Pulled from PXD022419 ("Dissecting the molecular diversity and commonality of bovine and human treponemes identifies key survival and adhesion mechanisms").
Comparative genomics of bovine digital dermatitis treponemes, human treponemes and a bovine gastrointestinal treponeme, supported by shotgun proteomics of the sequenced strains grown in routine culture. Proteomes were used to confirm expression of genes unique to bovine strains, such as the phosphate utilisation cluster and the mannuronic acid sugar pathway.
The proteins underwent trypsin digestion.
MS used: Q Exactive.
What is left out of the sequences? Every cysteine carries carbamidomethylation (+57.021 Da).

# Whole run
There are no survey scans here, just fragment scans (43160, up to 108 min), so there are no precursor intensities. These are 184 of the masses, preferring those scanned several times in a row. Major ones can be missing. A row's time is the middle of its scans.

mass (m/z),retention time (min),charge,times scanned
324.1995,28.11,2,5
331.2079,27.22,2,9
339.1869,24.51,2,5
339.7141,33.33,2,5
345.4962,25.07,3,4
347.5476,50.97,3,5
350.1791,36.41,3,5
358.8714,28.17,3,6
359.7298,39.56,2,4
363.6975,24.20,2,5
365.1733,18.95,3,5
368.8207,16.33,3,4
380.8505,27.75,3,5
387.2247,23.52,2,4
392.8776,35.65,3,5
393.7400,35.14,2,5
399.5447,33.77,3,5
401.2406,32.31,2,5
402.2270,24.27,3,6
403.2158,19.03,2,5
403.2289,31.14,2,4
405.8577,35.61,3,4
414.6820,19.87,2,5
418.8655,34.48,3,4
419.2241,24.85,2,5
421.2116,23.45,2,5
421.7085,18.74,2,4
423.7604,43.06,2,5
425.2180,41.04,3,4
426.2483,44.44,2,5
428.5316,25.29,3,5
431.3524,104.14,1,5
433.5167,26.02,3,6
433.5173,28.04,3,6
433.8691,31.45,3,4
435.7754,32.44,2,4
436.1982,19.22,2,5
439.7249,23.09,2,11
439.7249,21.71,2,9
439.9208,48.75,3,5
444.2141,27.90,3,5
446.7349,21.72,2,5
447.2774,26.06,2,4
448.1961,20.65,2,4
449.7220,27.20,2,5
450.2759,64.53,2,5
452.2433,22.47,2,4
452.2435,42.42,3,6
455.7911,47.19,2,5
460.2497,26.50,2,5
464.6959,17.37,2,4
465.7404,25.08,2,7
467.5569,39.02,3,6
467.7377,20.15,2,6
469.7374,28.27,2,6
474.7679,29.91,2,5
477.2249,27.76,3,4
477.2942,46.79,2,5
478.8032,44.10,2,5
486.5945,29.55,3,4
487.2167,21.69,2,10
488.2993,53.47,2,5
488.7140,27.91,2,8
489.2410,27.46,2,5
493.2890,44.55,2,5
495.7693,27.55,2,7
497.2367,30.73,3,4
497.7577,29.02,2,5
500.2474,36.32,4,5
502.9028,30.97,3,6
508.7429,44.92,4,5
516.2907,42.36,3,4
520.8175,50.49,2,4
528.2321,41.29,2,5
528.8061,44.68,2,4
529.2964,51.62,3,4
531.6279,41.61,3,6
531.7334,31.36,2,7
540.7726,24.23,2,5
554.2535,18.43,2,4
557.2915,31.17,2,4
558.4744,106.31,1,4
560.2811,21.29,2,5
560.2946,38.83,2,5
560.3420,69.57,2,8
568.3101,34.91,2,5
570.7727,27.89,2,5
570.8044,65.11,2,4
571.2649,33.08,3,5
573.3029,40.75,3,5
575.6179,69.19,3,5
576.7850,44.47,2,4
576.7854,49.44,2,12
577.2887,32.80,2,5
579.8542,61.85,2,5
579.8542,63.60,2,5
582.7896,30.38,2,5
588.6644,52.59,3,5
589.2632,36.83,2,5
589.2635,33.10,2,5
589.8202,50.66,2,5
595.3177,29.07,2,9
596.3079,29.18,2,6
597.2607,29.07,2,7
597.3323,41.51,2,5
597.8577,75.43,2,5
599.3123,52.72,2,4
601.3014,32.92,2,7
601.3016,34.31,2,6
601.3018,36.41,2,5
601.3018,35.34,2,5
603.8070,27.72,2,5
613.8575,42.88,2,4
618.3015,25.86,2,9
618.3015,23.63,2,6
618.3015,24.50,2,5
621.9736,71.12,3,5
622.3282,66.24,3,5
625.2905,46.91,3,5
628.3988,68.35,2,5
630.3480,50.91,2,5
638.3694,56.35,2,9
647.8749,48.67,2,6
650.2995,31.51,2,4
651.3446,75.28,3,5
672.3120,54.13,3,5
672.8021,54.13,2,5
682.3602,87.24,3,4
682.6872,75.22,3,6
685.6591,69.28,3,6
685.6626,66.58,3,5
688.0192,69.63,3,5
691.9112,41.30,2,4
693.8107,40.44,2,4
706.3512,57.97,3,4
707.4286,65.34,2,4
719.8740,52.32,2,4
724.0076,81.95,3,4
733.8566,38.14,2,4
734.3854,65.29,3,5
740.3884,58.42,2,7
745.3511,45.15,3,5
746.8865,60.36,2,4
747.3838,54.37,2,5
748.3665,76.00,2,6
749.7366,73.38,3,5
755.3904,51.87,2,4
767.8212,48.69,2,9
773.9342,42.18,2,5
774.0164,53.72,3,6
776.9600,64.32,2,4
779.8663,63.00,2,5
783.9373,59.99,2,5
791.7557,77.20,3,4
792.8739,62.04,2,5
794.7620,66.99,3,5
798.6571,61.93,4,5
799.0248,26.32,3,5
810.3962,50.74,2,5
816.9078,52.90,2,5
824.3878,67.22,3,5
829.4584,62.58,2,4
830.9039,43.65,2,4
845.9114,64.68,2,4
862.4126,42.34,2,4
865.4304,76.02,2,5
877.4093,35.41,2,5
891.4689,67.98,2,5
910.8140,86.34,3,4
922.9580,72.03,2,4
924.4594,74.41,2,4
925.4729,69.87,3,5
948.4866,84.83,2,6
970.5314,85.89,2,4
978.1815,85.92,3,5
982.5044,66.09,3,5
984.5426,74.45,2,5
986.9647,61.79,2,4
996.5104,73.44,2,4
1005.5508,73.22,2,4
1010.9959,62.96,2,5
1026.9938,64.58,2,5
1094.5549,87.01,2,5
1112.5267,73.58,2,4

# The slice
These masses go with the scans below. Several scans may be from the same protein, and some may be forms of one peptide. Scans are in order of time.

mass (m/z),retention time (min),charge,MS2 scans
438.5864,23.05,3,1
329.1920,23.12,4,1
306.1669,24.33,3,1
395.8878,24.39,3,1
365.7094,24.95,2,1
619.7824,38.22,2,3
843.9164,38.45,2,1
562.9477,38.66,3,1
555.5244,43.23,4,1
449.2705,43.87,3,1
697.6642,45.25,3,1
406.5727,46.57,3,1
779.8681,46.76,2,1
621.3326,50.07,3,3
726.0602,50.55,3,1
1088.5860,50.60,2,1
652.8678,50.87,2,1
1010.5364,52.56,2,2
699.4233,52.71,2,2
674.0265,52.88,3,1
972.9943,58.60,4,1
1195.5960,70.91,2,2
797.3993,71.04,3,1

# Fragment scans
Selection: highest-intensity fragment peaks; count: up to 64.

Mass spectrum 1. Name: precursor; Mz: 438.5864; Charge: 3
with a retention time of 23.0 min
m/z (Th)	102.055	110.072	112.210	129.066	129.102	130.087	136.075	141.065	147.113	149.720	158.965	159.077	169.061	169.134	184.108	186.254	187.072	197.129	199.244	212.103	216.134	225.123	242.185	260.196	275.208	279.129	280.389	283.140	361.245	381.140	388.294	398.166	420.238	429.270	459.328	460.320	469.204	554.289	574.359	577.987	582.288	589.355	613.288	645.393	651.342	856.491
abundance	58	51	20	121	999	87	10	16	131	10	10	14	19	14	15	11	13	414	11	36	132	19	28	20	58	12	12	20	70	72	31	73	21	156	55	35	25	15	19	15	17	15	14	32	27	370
Putative peptide: EISKPNADALKK [firm, 99%]
Annotation: 102.055 is a(1), 129.102 is y(1)-H2O, 130.087 is y(1)-NH3, 147.113 is y(1), 225.123 is b(2)-H2O, 275.208 is y(2), 283.140 is internal PNA, 388.294 is y(3), 398.166 is internal PNAD, 420.238 is y(8)-NH3^2, 459.328 is y(4), 469.204 is internal PNADA, 574.359 is y(5), 582.288 is internal PNADAL, 645.393 is y(6), 651.342 is b(6)-H2O, 856.491 is y(8)

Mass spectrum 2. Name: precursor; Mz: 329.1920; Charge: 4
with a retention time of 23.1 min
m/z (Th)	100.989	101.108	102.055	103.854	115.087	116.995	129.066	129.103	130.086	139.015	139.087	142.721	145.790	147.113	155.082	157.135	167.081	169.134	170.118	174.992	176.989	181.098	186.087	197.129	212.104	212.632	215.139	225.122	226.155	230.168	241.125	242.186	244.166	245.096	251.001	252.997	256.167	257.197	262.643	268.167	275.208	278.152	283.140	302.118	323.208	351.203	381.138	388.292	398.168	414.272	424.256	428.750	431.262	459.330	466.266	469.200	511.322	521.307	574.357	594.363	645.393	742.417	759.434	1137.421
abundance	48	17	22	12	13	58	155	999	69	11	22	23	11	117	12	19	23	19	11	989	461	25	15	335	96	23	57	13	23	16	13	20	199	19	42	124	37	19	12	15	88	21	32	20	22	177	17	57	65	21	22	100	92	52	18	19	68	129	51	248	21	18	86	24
The same neutral mass as scan 1, in a different charge state and at about the same time. Recurring here: that scan's y(1), y(2), y(3), y(4), y(5) and y(6).
Putative peptide: EISKPNADALKK [good, 90%]
Annotation: 101.108 is imm(K), 102.055 is a(1), 129.103 is y(1)-H2O, 130.086 is y(1)-NH3, 147.113 is y(1), 215.139 is a(2), 225.122 is b(2)-H2O, 230.168 is y(4)^2, 257.197 is y(2)-H2O, 275.208 is y(2), 388.292 is y(3), 428.750 is y(8)^2, 459.330 is y(4), 574.357 is y(5), 645.393 is y(6), 742.417 is y(7)-NH3, 759.434 is y(7)

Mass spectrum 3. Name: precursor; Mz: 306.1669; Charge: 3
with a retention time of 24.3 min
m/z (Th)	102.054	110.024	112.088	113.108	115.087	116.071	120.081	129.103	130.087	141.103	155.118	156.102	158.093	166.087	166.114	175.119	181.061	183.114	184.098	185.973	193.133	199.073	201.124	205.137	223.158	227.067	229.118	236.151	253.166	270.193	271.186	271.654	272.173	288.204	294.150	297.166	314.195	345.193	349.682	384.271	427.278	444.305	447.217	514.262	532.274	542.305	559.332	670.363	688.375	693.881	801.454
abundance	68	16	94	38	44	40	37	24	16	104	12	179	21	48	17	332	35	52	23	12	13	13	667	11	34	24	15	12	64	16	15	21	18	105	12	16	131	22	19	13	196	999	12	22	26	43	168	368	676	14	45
Putative peptide: DIEDLRR [firm, 99%]
Annotation: 102.054 is imm(E), 112.088 is imm(R-NH3), 158.093 is y(1)-NH3, 166.114 is y(2)^2, 175.119 is y(1), 201.124 is a(2), 229.118 is b(2), 270.193 is internal LR, 271.654 is y(4)-NH3^2, 314.195 is y(2)-NH3, 427.278 is y(3)-NH3, 444.305 is y(3), 514.262 is internal EDLR, 542.305 is y(4)-NH3, 559.332 is y(4), 670.363 is y(5)-H2O, 688.375 is y(5), 801.454 is y(6)

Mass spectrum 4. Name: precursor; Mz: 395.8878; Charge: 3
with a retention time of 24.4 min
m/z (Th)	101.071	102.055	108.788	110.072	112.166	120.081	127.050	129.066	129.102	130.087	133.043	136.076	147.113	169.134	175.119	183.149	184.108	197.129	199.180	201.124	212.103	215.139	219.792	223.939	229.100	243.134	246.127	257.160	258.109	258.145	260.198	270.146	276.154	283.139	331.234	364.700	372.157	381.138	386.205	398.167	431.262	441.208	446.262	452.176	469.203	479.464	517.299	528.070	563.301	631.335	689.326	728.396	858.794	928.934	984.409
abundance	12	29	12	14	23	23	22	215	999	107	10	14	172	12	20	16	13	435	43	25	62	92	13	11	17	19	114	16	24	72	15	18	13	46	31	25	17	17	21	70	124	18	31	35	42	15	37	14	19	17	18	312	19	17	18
Relative to scan 1, the neutral mass is about 128.10 Da lighter. Shared peaks include that scan's y(1). Shifted by that mass: scan 1's y(3) to 260.198 (y(2) here), y(4) to 331.234 (y(3) here), y(5) to 446.262 (y(4) here), y(6) to 517.299 (y(5) here), y(8) to 728.396 (y(7) here).
Putative peptide: EISKPNADALK [firm, 99%]
Annotation: 102.055 is a(1), 129.102 is y(1)-H2O, 130.087 is y(1)-NH3, 147.113 is y(1), 215.139 is a(2), 243.134 is b(2), 258.109 is internal ADA, 260.198 is y(2), 283.139 is internal PNA, 331.234 is y(3), 364.700 is y(7)^2, 398.167 is internal PNAD, 446.262 is y(4), 469.203 is internal PNADA, 517.299 is y(5), 631.335 is y(6), 728.396 is y(7)

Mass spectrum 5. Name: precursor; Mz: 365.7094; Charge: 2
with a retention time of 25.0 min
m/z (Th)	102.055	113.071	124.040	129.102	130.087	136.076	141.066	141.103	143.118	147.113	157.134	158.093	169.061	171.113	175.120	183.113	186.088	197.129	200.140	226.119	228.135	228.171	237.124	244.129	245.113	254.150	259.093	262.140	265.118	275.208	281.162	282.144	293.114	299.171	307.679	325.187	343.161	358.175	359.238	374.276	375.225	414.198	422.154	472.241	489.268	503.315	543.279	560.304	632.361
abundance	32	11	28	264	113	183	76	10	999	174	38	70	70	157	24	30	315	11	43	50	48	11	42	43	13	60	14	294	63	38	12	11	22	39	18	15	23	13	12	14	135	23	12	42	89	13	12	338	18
Putative peptide: GLANLDK [good, 90%]
Annotation: 129.102 is y(1)-H2O, 130.087 is y(1)-NH3, 143.118 is a(2), 147.113 is y(1), 158.093 is internal AN-CO, 171.113 is b(2), 186.088 is internal AN, 200.140 is internal NL-CO, 228.135 is internal NL, 244.129 is y(2)-H2O, 245.113 is y(2)-NH3, 262.140 is y(2), 299.171 is internal LAN, 343.161 is internal NLD, 375.225 is y(3), 414.198 is internal ANLD, 472.241 is y(4)-NH3, 489.268 is y(4), 543.279 is y(5)-NH3, 560.304 is y(5)

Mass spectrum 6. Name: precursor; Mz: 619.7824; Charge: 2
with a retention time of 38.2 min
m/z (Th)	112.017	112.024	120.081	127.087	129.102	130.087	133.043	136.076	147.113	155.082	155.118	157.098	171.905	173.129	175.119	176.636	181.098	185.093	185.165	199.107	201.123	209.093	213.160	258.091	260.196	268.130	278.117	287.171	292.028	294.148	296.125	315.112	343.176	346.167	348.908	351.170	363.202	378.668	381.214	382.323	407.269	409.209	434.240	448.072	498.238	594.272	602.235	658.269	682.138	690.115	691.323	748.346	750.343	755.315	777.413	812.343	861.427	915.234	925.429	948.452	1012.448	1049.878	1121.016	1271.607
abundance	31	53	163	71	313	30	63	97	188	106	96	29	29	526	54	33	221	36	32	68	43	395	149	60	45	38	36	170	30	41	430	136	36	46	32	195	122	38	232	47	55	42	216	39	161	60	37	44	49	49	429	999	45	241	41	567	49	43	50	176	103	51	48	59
Putative peptide: EPSLGPCFGM[Oxidation]K [firm, 99%]
Annotation: 120.081 is imm(F), 129.102 is y(1)-H2O, 130.087 is y(1)-NH3, 133.043 is imm(C(cam)), 147.113 is y(1), 199.107 is a(2), 209.093 is b(2)-H2O, 287.171 is y(3)-CH4SO, 294.148 is y(2), 296.125 is b(3)-H2O, 315.112 is internal GPC, 351.170 is y(3), 409.209 is b(4)-H2O, 434.240 is y(4)-CH4SO, 498.238 is y(4), 594.272 is y(5)-CH4SO, 658.269 is y(5), 691.323 is y(6)-CH4SO, 748.346 is y(7)-CH4SO, 755.315 is y(6), 812.343 is y(7), 861.427 is y(8)-CH4SO, 925.429 is y(8), 1012.448 is y(9)

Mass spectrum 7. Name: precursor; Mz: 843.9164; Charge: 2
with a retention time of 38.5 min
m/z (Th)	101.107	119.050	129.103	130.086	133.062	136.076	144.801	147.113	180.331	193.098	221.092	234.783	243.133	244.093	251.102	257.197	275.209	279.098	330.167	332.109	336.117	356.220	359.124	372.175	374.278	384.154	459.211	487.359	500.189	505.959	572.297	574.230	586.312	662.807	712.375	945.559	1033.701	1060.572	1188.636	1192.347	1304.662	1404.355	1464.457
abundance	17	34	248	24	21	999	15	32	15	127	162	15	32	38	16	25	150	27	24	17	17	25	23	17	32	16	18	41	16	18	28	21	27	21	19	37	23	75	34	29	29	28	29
Putative peptide: YGYDQDSELELVKK [firm, 99%]
Annotation: 101.107 is imm(K), 129.103 is y(1)-H2O, 130.086 is y(1)-NH3, 136.076 is imm(Y), 147.113 is y(1), 193.098 is a(2), 221.092 is b(2), 243.133 is internal EL, 244.093 is internal DQ, 251.102 is internal YD-CO, 257.197 is y(2)-H2O, 275.209 is y(2), 279.098 is internal YD, 330.167 is internal SEL, 332.109 is internal DSE, 336.117 is internal GYD, 356.220 is internal LEL, 372.175 is internal ELE, 374.278 is y(3), 384.154 is b(3), 459.211 is internal SELE, 487.359 is y(4), 586.312 is y(10)-NH3^2, 945.559 is y(8), 1188.636 is y(10)

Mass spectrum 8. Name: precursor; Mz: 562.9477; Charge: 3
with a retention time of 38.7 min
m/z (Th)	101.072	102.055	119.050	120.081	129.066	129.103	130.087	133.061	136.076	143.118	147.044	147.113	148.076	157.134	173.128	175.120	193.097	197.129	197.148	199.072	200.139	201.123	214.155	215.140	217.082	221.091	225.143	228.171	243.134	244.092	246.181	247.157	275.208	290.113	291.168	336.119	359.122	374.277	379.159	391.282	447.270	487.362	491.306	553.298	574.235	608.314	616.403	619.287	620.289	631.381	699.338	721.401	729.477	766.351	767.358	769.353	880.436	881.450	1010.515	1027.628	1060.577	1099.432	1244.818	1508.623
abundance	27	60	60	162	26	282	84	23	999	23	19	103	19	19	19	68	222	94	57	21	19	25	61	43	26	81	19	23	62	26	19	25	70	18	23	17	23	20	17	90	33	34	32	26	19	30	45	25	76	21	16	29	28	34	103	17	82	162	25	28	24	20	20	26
Same neutral mass as scan 7, in a different charge state and at about the same time. Shared peaks include scan 7's b(2), y(1), y(2), y(3) and y(4).
Putative peptide: YGYDQDSELELVKK [firm, 99%]
Annotation: 101.072 is imm(Q), 102.055 is imm(E), 129.103 is y(1)-H2O, 130.087 is y(1)-NH3, 136.076 is imm(Y), 147.113 is y(1), 193.097 is a(2), 199.072 is internal SE-H2O, 215.140 is internal EL-CO, 217.082 is internal SE, 221.091 is b(2), 228.171 is internal VK, 243.134 is internal EL, 244.092 is internal DQ, 275.208 is y(2), 336.119 is internal GYD, 359.122 is internal DQD, 374.277 is y(3), 487.362 is y(4), 616.403 is y(5), 729.477 is y(6), 1060.577 is y(9)

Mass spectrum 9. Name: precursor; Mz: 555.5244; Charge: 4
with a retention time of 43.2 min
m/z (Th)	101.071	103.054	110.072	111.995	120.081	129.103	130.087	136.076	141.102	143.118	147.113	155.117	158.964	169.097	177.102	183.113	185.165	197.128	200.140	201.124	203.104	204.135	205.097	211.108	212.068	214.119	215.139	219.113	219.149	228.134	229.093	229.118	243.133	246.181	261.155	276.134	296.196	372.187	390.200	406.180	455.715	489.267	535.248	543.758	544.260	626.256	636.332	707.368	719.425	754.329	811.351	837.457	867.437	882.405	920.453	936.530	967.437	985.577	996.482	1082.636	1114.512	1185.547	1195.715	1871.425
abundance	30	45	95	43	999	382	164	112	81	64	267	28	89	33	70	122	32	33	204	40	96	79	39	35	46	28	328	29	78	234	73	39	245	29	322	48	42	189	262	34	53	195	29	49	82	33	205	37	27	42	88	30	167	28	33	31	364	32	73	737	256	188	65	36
Putative peptide: KHCEAQGVGFAVNNAFVEGGK [firm, 99%]
Annotation: 101.071 is imm(Q), 110.072 is imm(H), 120.081 is imm(F), 129.103 is y(1)-H2O, 130.087 is y(1)-NH3, 147.113 is y(1), 177.102 is internal GF-CO, 201.124 is internal VE-CO, 204.135 is y(2), 205.097 is internal GF, 211.108 is internal VE-H2O, 214.119 is internal VN, 219.113 is internal FA, 229.093 is internal NN, 229.118 is internal VE, 261.155 is y(3), 276.134 is internal GFA, 372.187 is y(4)-H2O, 390.200 is y(4), 406.180 is b(7)^2, 455.715 is b(8)^2, 489.267 is y(5), 636.332 is y(6), 707.368 is y(7), 754.329 is b(6), 811.351 is b(7), 967.437 is b(9), 1114.512 is b(10), 1185.547 is b(11)

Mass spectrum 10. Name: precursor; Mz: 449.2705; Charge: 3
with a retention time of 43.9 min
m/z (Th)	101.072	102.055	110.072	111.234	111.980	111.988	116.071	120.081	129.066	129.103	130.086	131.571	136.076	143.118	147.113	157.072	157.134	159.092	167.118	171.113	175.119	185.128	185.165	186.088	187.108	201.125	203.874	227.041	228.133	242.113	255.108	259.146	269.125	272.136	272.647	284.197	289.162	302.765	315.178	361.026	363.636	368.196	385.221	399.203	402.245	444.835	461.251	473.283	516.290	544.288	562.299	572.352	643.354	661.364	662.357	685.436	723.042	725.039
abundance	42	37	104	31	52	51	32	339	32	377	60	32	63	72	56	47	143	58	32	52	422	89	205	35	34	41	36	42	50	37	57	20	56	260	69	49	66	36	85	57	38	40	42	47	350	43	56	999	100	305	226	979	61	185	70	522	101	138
Putative peptide: KFGQTVIVALNR [firm, 99%]
Annotation: 101.072 is imm(Q), 120.081 is imm(F), 143.118 is internal VA-CO, 157.134 is internal AL-CO, 171.113 is internal VA, 175.119 is y(1), 185.128 is internal AL, 186.088 is internal GQ, 201.125 is internal TV, 228.133 is internal LN, 259.146 is b(2)-NH3, 272.136 is y(2)-NH3, 272.647 is b(5)-H2O^2, 284.197 is internal IVA, 289.162 is y(2), 315.178 is b(3)-H2O, 385.221 is y(3)-NH3, 402.245 is y(3), 461.251 is b(4), 473.283 is y(4), 544.288 is b(5)-H2O, 562.299 is b(5), 572.352 is y(5), 643.354 is b(6)-H2O, 661.364 is b(6), 685.436 is y(6)

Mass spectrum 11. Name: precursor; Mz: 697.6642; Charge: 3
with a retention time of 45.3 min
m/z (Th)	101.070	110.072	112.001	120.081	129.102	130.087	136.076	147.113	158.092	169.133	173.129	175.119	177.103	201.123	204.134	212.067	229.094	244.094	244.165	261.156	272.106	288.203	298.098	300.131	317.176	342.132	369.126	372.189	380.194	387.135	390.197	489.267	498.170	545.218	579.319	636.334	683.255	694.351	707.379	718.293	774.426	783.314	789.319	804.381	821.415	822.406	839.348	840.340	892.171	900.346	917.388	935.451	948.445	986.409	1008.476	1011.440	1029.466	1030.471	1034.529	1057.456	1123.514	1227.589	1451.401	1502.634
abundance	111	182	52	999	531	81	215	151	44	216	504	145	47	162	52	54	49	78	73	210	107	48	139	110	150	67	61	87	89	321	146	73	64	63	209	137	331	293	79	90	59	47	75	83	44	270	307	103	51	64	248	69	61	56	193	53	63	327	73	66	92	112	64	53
Compared with scan 9, the neutral mass is about 128.10 Da lighter. Recurring here: that scan's y(1), y(2), y(3), y(4), y(5), y(6) and y(7). Moved by the same mass, divided by the ion's charge: that scan's b(7) to 683.255 (b(6) here), b(7)^2 to 342.132 (b(6)^2 here), b(9) to 839.348 (b(8) here), b(10) to 986.409 (b(9) here), b(11) to 1057.456 (b(10) here).
Putative peptide: HCEAQGVGFAVNNAFVEGGK [firm, 99%]
Annotation: 101.070 is imm(Q), 110.072 is imm(H), 120.081 is imm(F), 129.102 is y(1)-H2O, 130.087 is y(1)-NH3, 147.113 is y(1), 204.134 is y(2), 244.094 is internal EGG, 261.156 is y(3), 298.098 is b(2), 300.131 is internal NNA, 342.132 is b(6)^2, 372.189 is y(4)-H2O, 390.197 is y(4), 489.267 is y(5), 498.170 is b(4), 636.334 is y(6), 683.255 is b(6), 707.379 is y(7), 804.381 is y(8)-NH3, 821.415 is y(8), 839.348 is b(8), 935.451 is y(9), 986.409 is b(9), 1034.529 is y(10), 1057.456 is b(10)

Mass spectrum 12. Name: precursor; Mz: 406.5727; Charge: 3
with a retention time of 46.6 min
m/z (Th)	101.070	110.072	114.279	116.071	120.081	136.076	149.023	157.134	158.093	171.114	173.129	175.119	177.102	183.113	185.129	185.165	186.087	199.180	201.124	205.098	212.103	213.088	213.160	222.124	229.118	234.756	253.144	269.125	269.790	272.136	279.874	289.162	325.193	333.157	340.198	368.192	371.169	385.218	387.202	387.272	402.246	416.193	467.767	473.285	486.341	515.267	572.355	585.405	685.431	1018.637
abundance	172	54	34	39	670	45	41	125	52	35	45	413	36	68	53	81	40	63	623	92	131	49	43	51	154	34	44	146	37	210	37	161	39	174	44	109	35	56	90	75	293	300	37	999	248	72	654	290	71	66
Against scan 10, this peptide measures about 128.09 Da lighter. Recurring here: scan 10's y(1), y(2), y(3), y(4), y(5) and y(6). Moved by the same mass: scan 10's b(4) to 333.157 (b(3) here).
Putative peptide: FGQTVIVALNR [firm, 99%]
Annotation: 101.070 is imm(Q), 120.081 is imm(F), 157.134 is internal AL-CO, 158.093 is y(1)-NH3, 171.114 is internal VA, 173.129 is internal TV-CO, 175.119 is y(1), 177.102 is a(2), 183.113 is internal TV-H2O, 185.129 is internal AL, 185.165 is internal VI-CO, 186.087 is internal GQ, 201.124 is internal TV, 205.098 is b(2), 213.160 is internal VI, 272.136 is y(2)-NH3, 289.162 is y(2), 333.157 is b(3), 385.218 is y(3)-NH3, 402.246 is y(3), 416.193 is b(4)-H2O, 473.285 is y(4), 515.267 is b(5)-H2O, 572.355 is y(5), 685.431 is y(6)

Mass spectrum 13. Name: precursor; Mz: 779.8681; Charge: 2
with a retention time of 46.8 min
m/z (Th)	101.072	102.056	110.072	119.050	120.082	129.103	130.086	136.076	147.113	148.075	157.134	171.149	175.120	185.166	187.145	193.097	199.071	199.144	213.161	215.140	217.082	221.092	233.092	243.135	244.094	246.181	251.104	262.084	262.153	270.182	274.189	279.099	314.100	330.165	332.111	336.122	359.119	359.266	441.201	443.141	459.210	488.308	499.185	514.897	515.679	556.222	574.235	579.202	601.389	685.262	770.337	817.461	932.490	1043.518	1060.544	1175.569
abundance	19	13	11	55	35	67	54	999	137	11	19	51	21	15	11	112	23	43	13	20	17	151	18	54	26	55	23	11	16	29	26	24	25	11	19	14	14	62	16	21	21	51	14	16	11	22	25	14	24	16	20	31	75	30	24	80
Relative to scan 7, this peptide measures about 128.10 Da lighter. Recurring here: that scan's b(2) and y(1). Moved by the same mass: scan 7's y(3) to 246.181 (y(2) here), y(4) to 359.266 (y(3) here), y(8) to 817.461 (y(7) here), y(10) to 1060.544 (y(9) here).
Putative peptide: YGYDQDSELELVK [firm, 99%]
Annotation: 101.072 is imm(Q), 102.056 is imm(E), 129.103 is y(1)-H2O, 130.086 is y(1)-NH3, 136.076 is imm(Y), 147.113 is y(1), 185.166 is internal LV-CO, 193.097 is a(2), 199.071 is internal SE-H2O, 213.161 is internal LV, 215.140 is internal EL-CO, 217.082 is internal SE, 221.092 is b(2), 243.135 is internal EL, 244.094 is internal DQ, 246.181 is y(2), 251.104 is internal YD-CO, 279.099 is internal YD, 330.165 is internal SEL, 359.119 is internal DQD, 359.266 is y(3), 459.210 is internal SELE, 488.308 is y(4), 499.185 is b(4), 601.389 is y(5), 817.461 is y(7), 932.490 is y(8), 1043.518 is y(9)-NH3, 1060.544 is y(9), 1175.569 is y(10)

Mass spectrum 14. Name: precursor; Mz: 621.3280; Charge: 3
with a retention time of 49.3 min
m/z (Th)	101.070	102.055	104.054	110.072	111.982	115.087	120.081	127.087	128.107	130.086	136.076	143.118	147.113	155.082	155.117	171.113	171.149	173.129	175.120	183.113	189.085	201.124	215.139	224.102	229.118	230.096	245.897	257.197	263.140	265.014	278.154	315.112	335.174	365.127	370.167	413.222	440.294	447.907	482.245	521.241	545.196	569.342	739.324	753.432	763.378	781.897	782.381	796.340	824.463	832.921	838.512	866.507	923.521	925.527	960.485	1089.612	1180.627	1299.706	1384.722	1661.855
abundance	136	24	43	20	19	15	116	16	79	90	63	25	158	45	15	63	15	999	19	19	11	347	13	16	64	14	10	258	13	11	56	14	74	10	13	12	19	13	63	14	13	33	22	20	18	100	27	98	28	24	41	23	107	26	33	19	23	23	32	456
Putative peptide: TVVALREPSLGPCFGMK [firm, 99%]
Annotation: 102.055 is imm(E), 104.054 is imm(M), 120.081 is imm(F), 127.087 is internal GP-CO, 130.086 is y(1)-NH3, 143.118 is internal VA-CO, 147.113 is y(1), 155.082 is internal GP, 171.113 is internal VA, 173.129 is a(2), 183.113 is b(2)-H2O, 201.124 is b(2), 278.154 is y(2), 315.112 is internal GPC, 335.174 is y(3), 365.127 is internal CFG, 370.167 is y(6)^2, 482.245 is y(4), 739.324 is y(6), 781.897 is y(14)^2, 796.340 is y(7), 838.512 is a(8), 866.507 is b(8), 1661.855 is y(15)

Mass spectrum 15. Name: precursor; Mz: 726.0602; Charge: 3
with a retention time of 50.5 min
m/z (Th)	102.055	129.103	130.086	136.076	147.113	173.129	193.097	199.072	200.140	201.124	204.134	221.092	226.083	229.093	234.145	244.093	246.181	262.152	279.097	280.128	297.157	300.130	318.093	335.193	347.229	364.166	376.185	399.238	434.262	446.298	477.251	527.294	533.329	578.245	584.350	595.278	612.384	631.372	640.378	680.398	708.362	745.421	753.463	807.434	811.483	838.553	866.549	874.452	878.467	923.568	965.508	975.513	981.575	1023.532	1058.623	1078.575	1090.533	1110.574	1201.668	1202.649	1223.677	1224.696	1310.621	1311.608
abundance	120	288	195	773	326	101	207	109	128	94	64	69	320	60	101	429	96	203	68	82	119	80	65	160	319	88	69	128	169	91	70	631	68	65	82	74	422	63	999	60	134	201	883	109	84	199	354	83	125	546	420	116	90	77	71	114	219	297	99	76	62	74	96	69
Putative peptide: RIEQIILGYDTENNAVTVK [firm, 99%]
Annotation: 102.055 is imm(E), 129.103 is y(1)-H2O, 130.086 is y(1)-NH3, 136.076 is imm(Y), 147.113 is y(1), 173.129 is internal VT-CO, 193.097 is internal GY-CO, 201.124 is internal VT, 221.092 is internal GY, 226.083 is internal EN-H2O, 229.093 is internal NN, 244.093 is internal EN, 246.181 is y(2), 279.097 is internal YD, 300.130 is internal NNA, 347.229 is y(3), 399.238 is b(3), 446.298 is y(4), 527.294 is b(4), 612.384 is a(5), 631.372 is y(6), 640.378 is b(5), 745.421 is y(7), 753.463 is b(6), 838.553 is a(7), 866.549 is b(7), 923.568 is b(8), 975.513 is y(9), 1090.533 is y(10), 1201.668 is b(10), 1310.621 is y(12)

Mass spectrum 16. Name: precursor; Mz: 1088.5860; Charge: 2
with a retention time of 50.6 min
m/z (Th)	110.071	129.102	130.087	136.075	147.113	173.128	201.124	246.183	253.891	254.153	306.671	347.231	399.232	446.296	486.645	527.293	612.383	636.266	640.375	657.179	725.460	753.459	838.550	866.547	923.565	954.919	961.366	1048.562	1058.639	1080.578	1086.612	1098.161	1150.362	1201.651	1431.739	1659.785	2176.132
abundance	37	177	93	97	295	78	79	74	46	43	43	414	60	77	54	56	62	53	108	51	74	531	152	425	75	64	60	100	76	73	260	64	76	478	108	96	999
Same neutral mass as scan 15, in a different charge state and at about the same time. The peaks in common include scan 15's b(6), b(7), b(8), b(10), y(1), y(2), y(3) and y(4).
Putative peptide: RIEQIILGYDTENNAVTVK [firm, 99%]
Annotation: 129.102 is y(1)-H2O, 130.087 is y(1)-NH3, 136.075 is imm(Y), 147.113 is y(1), 173.128 is internal VT-CO, 201.124 is internal VT, 246.183 is y(2), 347.231 is y(3), 399.232 is b(3), 446.296 is y(4), 527.293 is b(4), 612.383 is a(5), 640.375 is b(5), 725.460 is a(6), 753.459 is b(6), 838.550 is a(7), 866.547 is b(7), 923.565 is b(8), 1058.639 is a(9), 1086.612 is b(9), 1201.651 is b(10), 1431.739 is b(12)

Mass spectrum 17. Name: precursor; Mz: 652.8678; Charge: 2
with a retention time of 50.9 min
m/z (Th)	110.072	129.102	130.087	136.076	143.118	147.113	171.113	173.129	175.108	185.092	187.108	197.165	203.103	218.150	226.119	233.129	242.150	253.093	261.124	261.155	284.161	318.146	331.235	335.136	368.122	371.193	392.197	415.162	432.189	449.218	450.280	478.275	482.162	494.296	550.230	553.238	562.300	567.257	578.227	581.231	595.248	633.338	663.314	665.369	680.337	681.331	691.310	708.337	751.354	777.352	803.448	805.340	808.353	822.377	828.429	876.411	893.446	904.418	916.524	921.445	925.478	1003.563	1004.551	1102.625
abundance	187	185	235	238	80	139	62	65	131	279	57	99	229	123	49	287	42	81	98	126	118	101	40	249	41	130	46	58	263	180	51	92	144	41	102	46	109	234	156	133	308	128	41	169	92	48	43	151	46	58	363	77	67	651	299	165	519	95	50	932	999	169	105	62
Putative peptide: TTVSIGLALGMNK [firm, 99%]
Annotation: 129.102 is y(1)-H2O, 130.087 is y(1)-NH3, 147.113 is y(1), 175.108 is a(2), 185.092 is b(2)-H2O, 203.103 is b(2), 242.150 is internal GLA, 261.155 is y(2), 284.161 is b(3)-H2O, 371.193 is b(4)-H2O, 392.197 is y(3), 432.189 is y(4)-NH3, 449.218 is y(4), 562.300 is y(5), 633.338 is y(6), 803.448 is y(8), 916.524 is y(9), 1003.563 is y(10), 1102.625 is y(11)

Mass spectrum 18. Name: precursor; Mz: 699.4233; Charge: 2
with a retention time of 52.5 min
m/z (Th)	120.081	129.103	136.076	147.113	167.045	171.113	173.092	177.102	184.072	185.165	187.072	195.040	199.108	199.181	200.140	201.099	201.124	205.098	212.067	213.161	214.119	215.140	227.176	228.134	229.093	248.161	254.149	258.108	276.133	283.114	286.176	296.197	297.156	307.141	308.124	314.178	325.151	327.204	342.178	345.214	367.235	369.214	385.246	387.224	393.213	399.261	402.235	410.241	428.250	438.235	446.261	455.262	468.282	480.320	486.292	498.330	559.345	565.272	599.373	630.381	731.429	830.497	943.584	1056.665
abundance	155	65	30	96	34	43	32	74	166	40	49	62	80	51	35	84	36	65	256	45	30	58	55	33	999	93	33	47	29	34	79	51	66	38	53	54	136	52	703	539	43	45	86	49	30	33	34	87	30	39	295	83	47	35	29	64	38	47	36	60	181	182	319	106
Putative peptide: NNLILVTAITPTK [firm, 99%]
Annotation: 129.103 is y(1)-H2O, 147.113 is y(1), 171.113 is internal TP-CO, 173.092 is internal TA, 185.165 is internal LV-CO, 199.108 is internal TP, 199.181 is internal LI-CO, 200.140 is internal NL-CO, 201.099 is a(2), 201.124 is internal VT, 212.067 is b(2)-NH3, 213.161 is internal LV, 215.140 is internal IT, 227.176 is internal LI, 228.134 is internal NL, 229.093 is b(2), 248.161 is y(2), 286.176 is internal TAI, 325.151 is b(3)-NH3, 327.204 is y(3)-H2O, 342.178 is b(3), 345.214 is y(3), 385.246 is internal LVTA, 387.224 is internal TAIT, 428.250 is y(4)-H2O, 438.235 is b(4)-NH3, 446.261 is y(4), 455.262 is b(4), 559.345 is y(5), 630.381 is y(6), 731.429 is y(7), 830.497 is y(8), 943.584 is y(9), 1056.665 is y(10)

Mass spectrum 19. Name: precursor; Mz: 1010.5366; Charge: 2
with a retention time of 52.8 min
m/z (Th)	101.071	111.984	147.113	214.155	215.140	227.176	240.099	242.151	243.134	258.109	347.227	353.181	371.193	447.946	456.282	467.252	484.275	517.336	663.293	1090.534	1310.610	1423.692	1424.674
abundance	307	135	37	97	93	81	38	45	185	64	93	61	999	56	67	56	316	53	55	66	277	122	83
Compared with scan 16, this peptide measures about 156.10 Da lighter. The peaks in common include that scan's y(1) and y(3). Shifted by that mass: scan 16's b(3) to 243.134 (b(2) here), b(4) to 371.193 (b(3) here), b(5) to 484.275 (b(4) here).
Putative peptide: IEQIILGYDTENNAVTVK [firm, 99%]
Annotation: 101.071 is imm(Q), 147.113 is y(1), 214.155 is internal QI-CO, 215.140 is a(2), 227.176 is internal II, 240.099 is internal EQ-H2O, 242.151 is internal QI, 243.134 is b(2), 258.109 is internal EQ, 347.227 is y(3), 353.181 is b(3)-H2O, 371.193 is b(3), 456.282 is a(4), 467.252 is b(4)-NH3, 484.275 is b(4), 517.336 is y(5), 1090.534 is y(10), 1310.610 is y(12), 1423.692 is y(13)

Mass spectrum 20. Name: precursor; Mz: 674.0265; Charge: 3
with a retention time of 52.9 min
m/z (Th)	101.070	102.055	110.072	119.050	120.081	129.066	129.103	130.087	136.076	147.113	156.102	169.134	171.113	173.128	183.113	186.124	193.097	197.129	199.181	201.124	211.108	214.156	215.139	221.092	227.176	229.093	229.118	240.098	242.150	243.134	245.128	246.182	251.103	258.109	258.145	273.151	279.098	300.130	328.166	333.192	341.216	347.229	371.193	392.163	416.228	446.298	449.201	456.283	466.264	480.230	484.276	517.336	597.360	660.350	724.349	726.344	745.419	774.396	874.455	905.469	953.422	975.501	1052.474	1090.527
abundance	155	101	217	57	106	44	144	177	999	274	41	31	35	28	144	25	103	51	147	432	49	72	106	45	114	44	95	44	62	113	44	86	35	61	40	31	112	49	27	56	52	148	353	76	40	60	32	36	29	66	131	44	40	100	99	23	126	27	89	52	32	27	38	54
The same neutral mass as scan 19, at another charge and at about the same time. Shared peaks include scan 19's b(2), b(3), b(4), y(1), y(3), y(5) and y(10).
Putative peptide: IEQIILGYDTENNAVTVK [firm, 99%]
Annotation: 101.070 is imm(Q), 102.055 is imm(E), 129.103 is y(1)-H2O, 130.087 is y(1)-NH3, 136.076 is imm(Y), 147.113 is y(1), 171.113 is internal LG, 173.128 is internal VT-CO, 183.113 is internal VT-H2O, 193.097 is internal GY-CO, 199.181 is internal II-CO, 201.124 is internal VT, 214.156 is internal QI-CO, 215.139 is a(2), 221.092 is internal GY, 227.176 is internal II, 229.093 is internal NN, 240.098 is internal EQ-H2O, 242.150 is internal QI, 243.134 is b(2), 246.182 is y(2), 251.103 is internal YD-CO, 258.109 is internal EQ, 279.098 is internal YD, 300.130 is internal NNA, 347.229 is y(3), 371.193 is b(3), 446.298 is y(4), 449.201 is internal LGYD, 456.283 is a(4), 466.264 is b(4)-H2O, 484.276 is b(4), 517.336 is y(5), 597.360 is b(5), 745.419 is y(7), 874.455 is y(8), 975.501 is y(9), 1090.527 is y(10)

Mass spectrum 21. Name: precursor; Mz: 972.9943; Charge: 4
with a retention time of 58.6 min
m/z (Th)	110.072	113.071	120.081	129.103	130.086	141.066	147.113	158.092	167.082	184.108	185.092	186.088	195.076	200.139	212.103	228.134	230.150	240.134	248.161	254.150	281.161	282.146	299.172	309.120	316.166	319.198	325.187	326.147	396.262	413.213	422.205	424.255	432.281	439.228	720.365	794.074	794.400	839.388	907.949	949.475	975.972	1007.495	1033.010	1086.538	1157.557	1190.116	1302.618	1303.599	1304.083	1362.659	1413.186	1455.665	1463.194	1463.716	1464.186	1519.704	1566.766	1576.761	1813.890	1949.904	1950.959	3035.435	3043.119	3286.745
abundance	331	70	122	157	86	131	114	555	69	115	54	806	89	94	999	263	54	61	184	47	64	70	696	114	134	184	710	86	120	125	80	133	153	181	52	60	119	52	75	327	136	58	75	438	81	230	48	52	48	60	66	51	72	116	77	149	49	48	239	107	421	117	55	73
Putative peptide: NAINPNLVQTTENTPAFIHGGPFANIAHGCNSVIATK [good, 90%]
Annotation: 110.072 is imm(H), 120.081 is imm(F), 129.103 is y(1)-H2O, 130.086 is y(1)-NH3, 147.113 is y(1), 158.092 is a(2), 184.108 is internal NP-CO, 186.088 is b(2), 200.139 is internal IN-CO, 212.103 is internal NP, 228.134 is internal IN, 230.150 is y(2)-H2O, 248.161 is y(2), 281.161 is b(3)-H2O, 282.146 is b(3)-NH3, 299.172 is b(3), 316.166 is internal PAF, 319.198 is y(3), 325.187 is internal INP, 326.147 is internal NPN, 413.213 is b(4), 424.255 is internal PNLV, 432.281 is y(4), 439.228 is internal INPN, 720.365 is b(7)-NH3, 949.475 is y(9), 975.972 is y(19)^2, 1086.538 is y(10), 1157.557 is y(11), 1190.116 is y(23)^2, 1463.194 is y(28)^2, 1576.761 is y(30)^2, 1813.890 is y(18), 1950.959 is y(19), 3035.435 is y(29)-H2O

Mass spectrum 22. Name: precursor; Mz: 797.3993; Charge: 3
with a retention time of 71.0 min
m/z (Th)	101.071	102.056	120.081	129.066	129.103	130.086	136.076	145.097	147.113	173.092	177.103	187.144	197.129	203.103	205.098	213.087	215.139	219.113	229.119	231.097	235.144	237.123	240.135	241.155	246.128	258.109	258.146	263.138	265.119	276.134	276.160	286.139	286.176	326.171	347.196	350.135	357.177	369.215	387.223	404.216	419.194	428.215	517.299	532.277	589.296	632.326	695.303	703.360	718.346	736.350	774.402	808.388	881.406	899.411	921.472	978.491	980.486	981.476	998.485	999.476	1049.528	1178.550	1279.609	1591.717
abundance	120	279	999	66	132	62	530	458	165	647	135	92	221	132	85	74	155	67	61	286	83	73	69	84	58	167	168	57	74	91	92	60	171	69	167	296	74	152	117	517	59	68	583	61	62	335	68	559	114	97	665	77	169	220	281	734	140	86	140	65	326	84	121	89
Putative peptide: TALTYGEYVITEAGFAADLGAEK [firm, 99%]
Annotation: 101.071 is internal AG-CO, 102.056 is imm(E), 120.081 is imm(F), 129.066 is internal AG, 129.103 is y(1)-H2O, 130.086 is y(1)-NH3, 136.076 is imm(Y), 145.097 is a(2), 147.113 is y(1), 173.092 is b(2), 177.103 is internal GF-CO, 187.144 is internal LT-CO, 197.129 is internal LT-H2O, 203.103 is internal TE-CO, 205.098 is internal GF, 213.087 is internal TE-H2O, 215.139 is internal LT, 219.113 is internal FA, 229.119 is internal DL, 231.097 is internal TE, 235.144 is internal YV-CO, 237.123 is internal TY-CO, 258.109 is internal EAG, 258.146 is y(2)-H2O, 263.138 is internal YV, 265.119 is internal TY, 276.134 is internal AGF, 276.160 is y(2), 286.139 is internal DLG, 286.176 is b(3), 347.196 is y(3), 350.135 is internal YGE, 357.177 is internal ADLG, 369.215 is b(4)-H2O, 387.223 is b(4), 404.216 is y(4), 517.299 is y(5), 532.277 is b(5)-H2O, 589.296 is b(6)-H2O, 632.326 is y(6), 703.360 is y(7), 718.346 is b(7)-H2O, 736.350 is b(7), 774.402 is y(8), 881.406 is b(8)-H2O, 899.411 is b(8), 921.472 is y(9), 978.491 is y(10), 980.486 is b(9)-H2O, 998.485 is b(9), 1049.528 is y(11), 1178.550 is y(12), 1279.609 is y(13)

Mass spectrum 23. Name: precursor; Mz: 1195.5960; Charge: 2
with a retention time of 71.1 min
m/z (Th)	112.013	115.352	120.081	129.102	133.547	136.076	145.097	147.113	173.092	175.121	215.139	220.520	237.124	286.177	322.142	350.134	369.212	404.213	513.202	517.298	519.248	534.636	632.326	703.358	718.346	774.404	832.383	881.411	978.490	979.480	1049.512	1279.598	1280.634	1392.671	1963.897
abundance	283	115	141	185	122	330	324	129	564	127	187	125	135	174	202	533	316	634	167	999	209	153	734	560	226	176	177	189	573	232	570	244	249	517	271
The same neutral mass as scan 22, at another charge and at about the same time. Recurring here: scan 22's y(1), y(4), y(5), y(6), y(7), y(8), y(10) and y(11).
Putative peptide: TALTYGEYVITEAGFAADLGAEK [firm, 99%]
Annotation: 120.081 is imm(F), 129.102 is y(1)-H2O, 136.076 is imm(Y), 145.097 is a(2), 147.113 is y(1), 173.092 is b(2), 215.139 is internal LT, 286.177 is b(3), 322.142 is internal TYG, 350.134 is internal YGE, 369.212 is b(4)-H2O, 404.213 is y(4), 517.298 is y(5), 632.326 is y(6), 703.358 is y(7), 718.346 is b(7)-H2O, 774.404 is y(8), 881.411 is b(8)-H2O, 978.490 is y(10), 1049.512 is y(11)

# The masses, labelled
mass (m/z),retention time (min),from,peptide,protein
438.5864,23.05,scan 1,EISKPNADALKK,fhs
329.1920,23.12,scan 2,EISKPNADALKK,fhs
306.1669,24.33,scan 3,DIEDLRR,fhs
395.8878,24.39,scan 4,EISKPNADALK,fhs
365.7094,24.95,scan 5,GLANLDK,fhs
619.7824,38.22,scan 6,EPSLGPCFGM[Oxidation]K,fhs
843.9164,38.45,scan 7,YGYDQDSELELVKK,fhs
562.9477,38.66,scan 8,YGYDQDSELELVKK,fhs
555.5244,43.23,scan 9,KHCEAQGVGFAVNNAFVEGGK,fhs
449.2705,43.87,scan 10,KFGQTVIVALNR,fhs
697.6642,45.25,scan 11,HCEAQGVGFAVNNAFVEGGK,fhs
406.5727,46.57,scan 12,FGQTVIVALNR,fhs
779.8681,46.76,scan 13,YGYDQDSELELVK,fhs
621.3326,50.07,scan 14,TVVALREPSLGPCFGMK,fhs
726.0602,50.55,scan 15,RIEQIILGYDTENNAVTVK,fhs
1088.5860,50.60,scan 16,RIEQIILGYDTENNAVTVK,fhs
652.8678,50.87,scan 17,TTVSIGLALGMNK,fhs
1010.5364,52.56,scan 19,IEQIILGYDTENNAVTVK,fhs
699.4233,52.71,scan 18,NNLILVTAITPTK,fhs
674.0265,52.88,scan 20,IEQIILGYDTENNAVTVK,fhs
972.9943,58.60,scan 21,NAINPNLVQTTENTPAFIHGGPFANIAHGCNSVIATK,fhs
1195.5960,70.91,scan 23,TALTYGEYVITEAGFAADLGAEK,fhs
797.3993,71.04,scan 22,TALTYGEYVITEAGFAADLGAEK,fhs

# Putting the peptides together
- Scans 1, 2, 3, 4, 5, 6, 7, 8, 9, 10, 11, 12, 13, 14, 15, 16, 17, 18, 19, 20, 21, 22 and 23: 18 peptides of Formate--tetrahydrofolate ligase (fhs, S6A2T9, Treponema pedis). These scans cover residues 14-26, 32-44, 49-65, 170-195, 209-268, 303-321 and 328-373 of its 515 residues.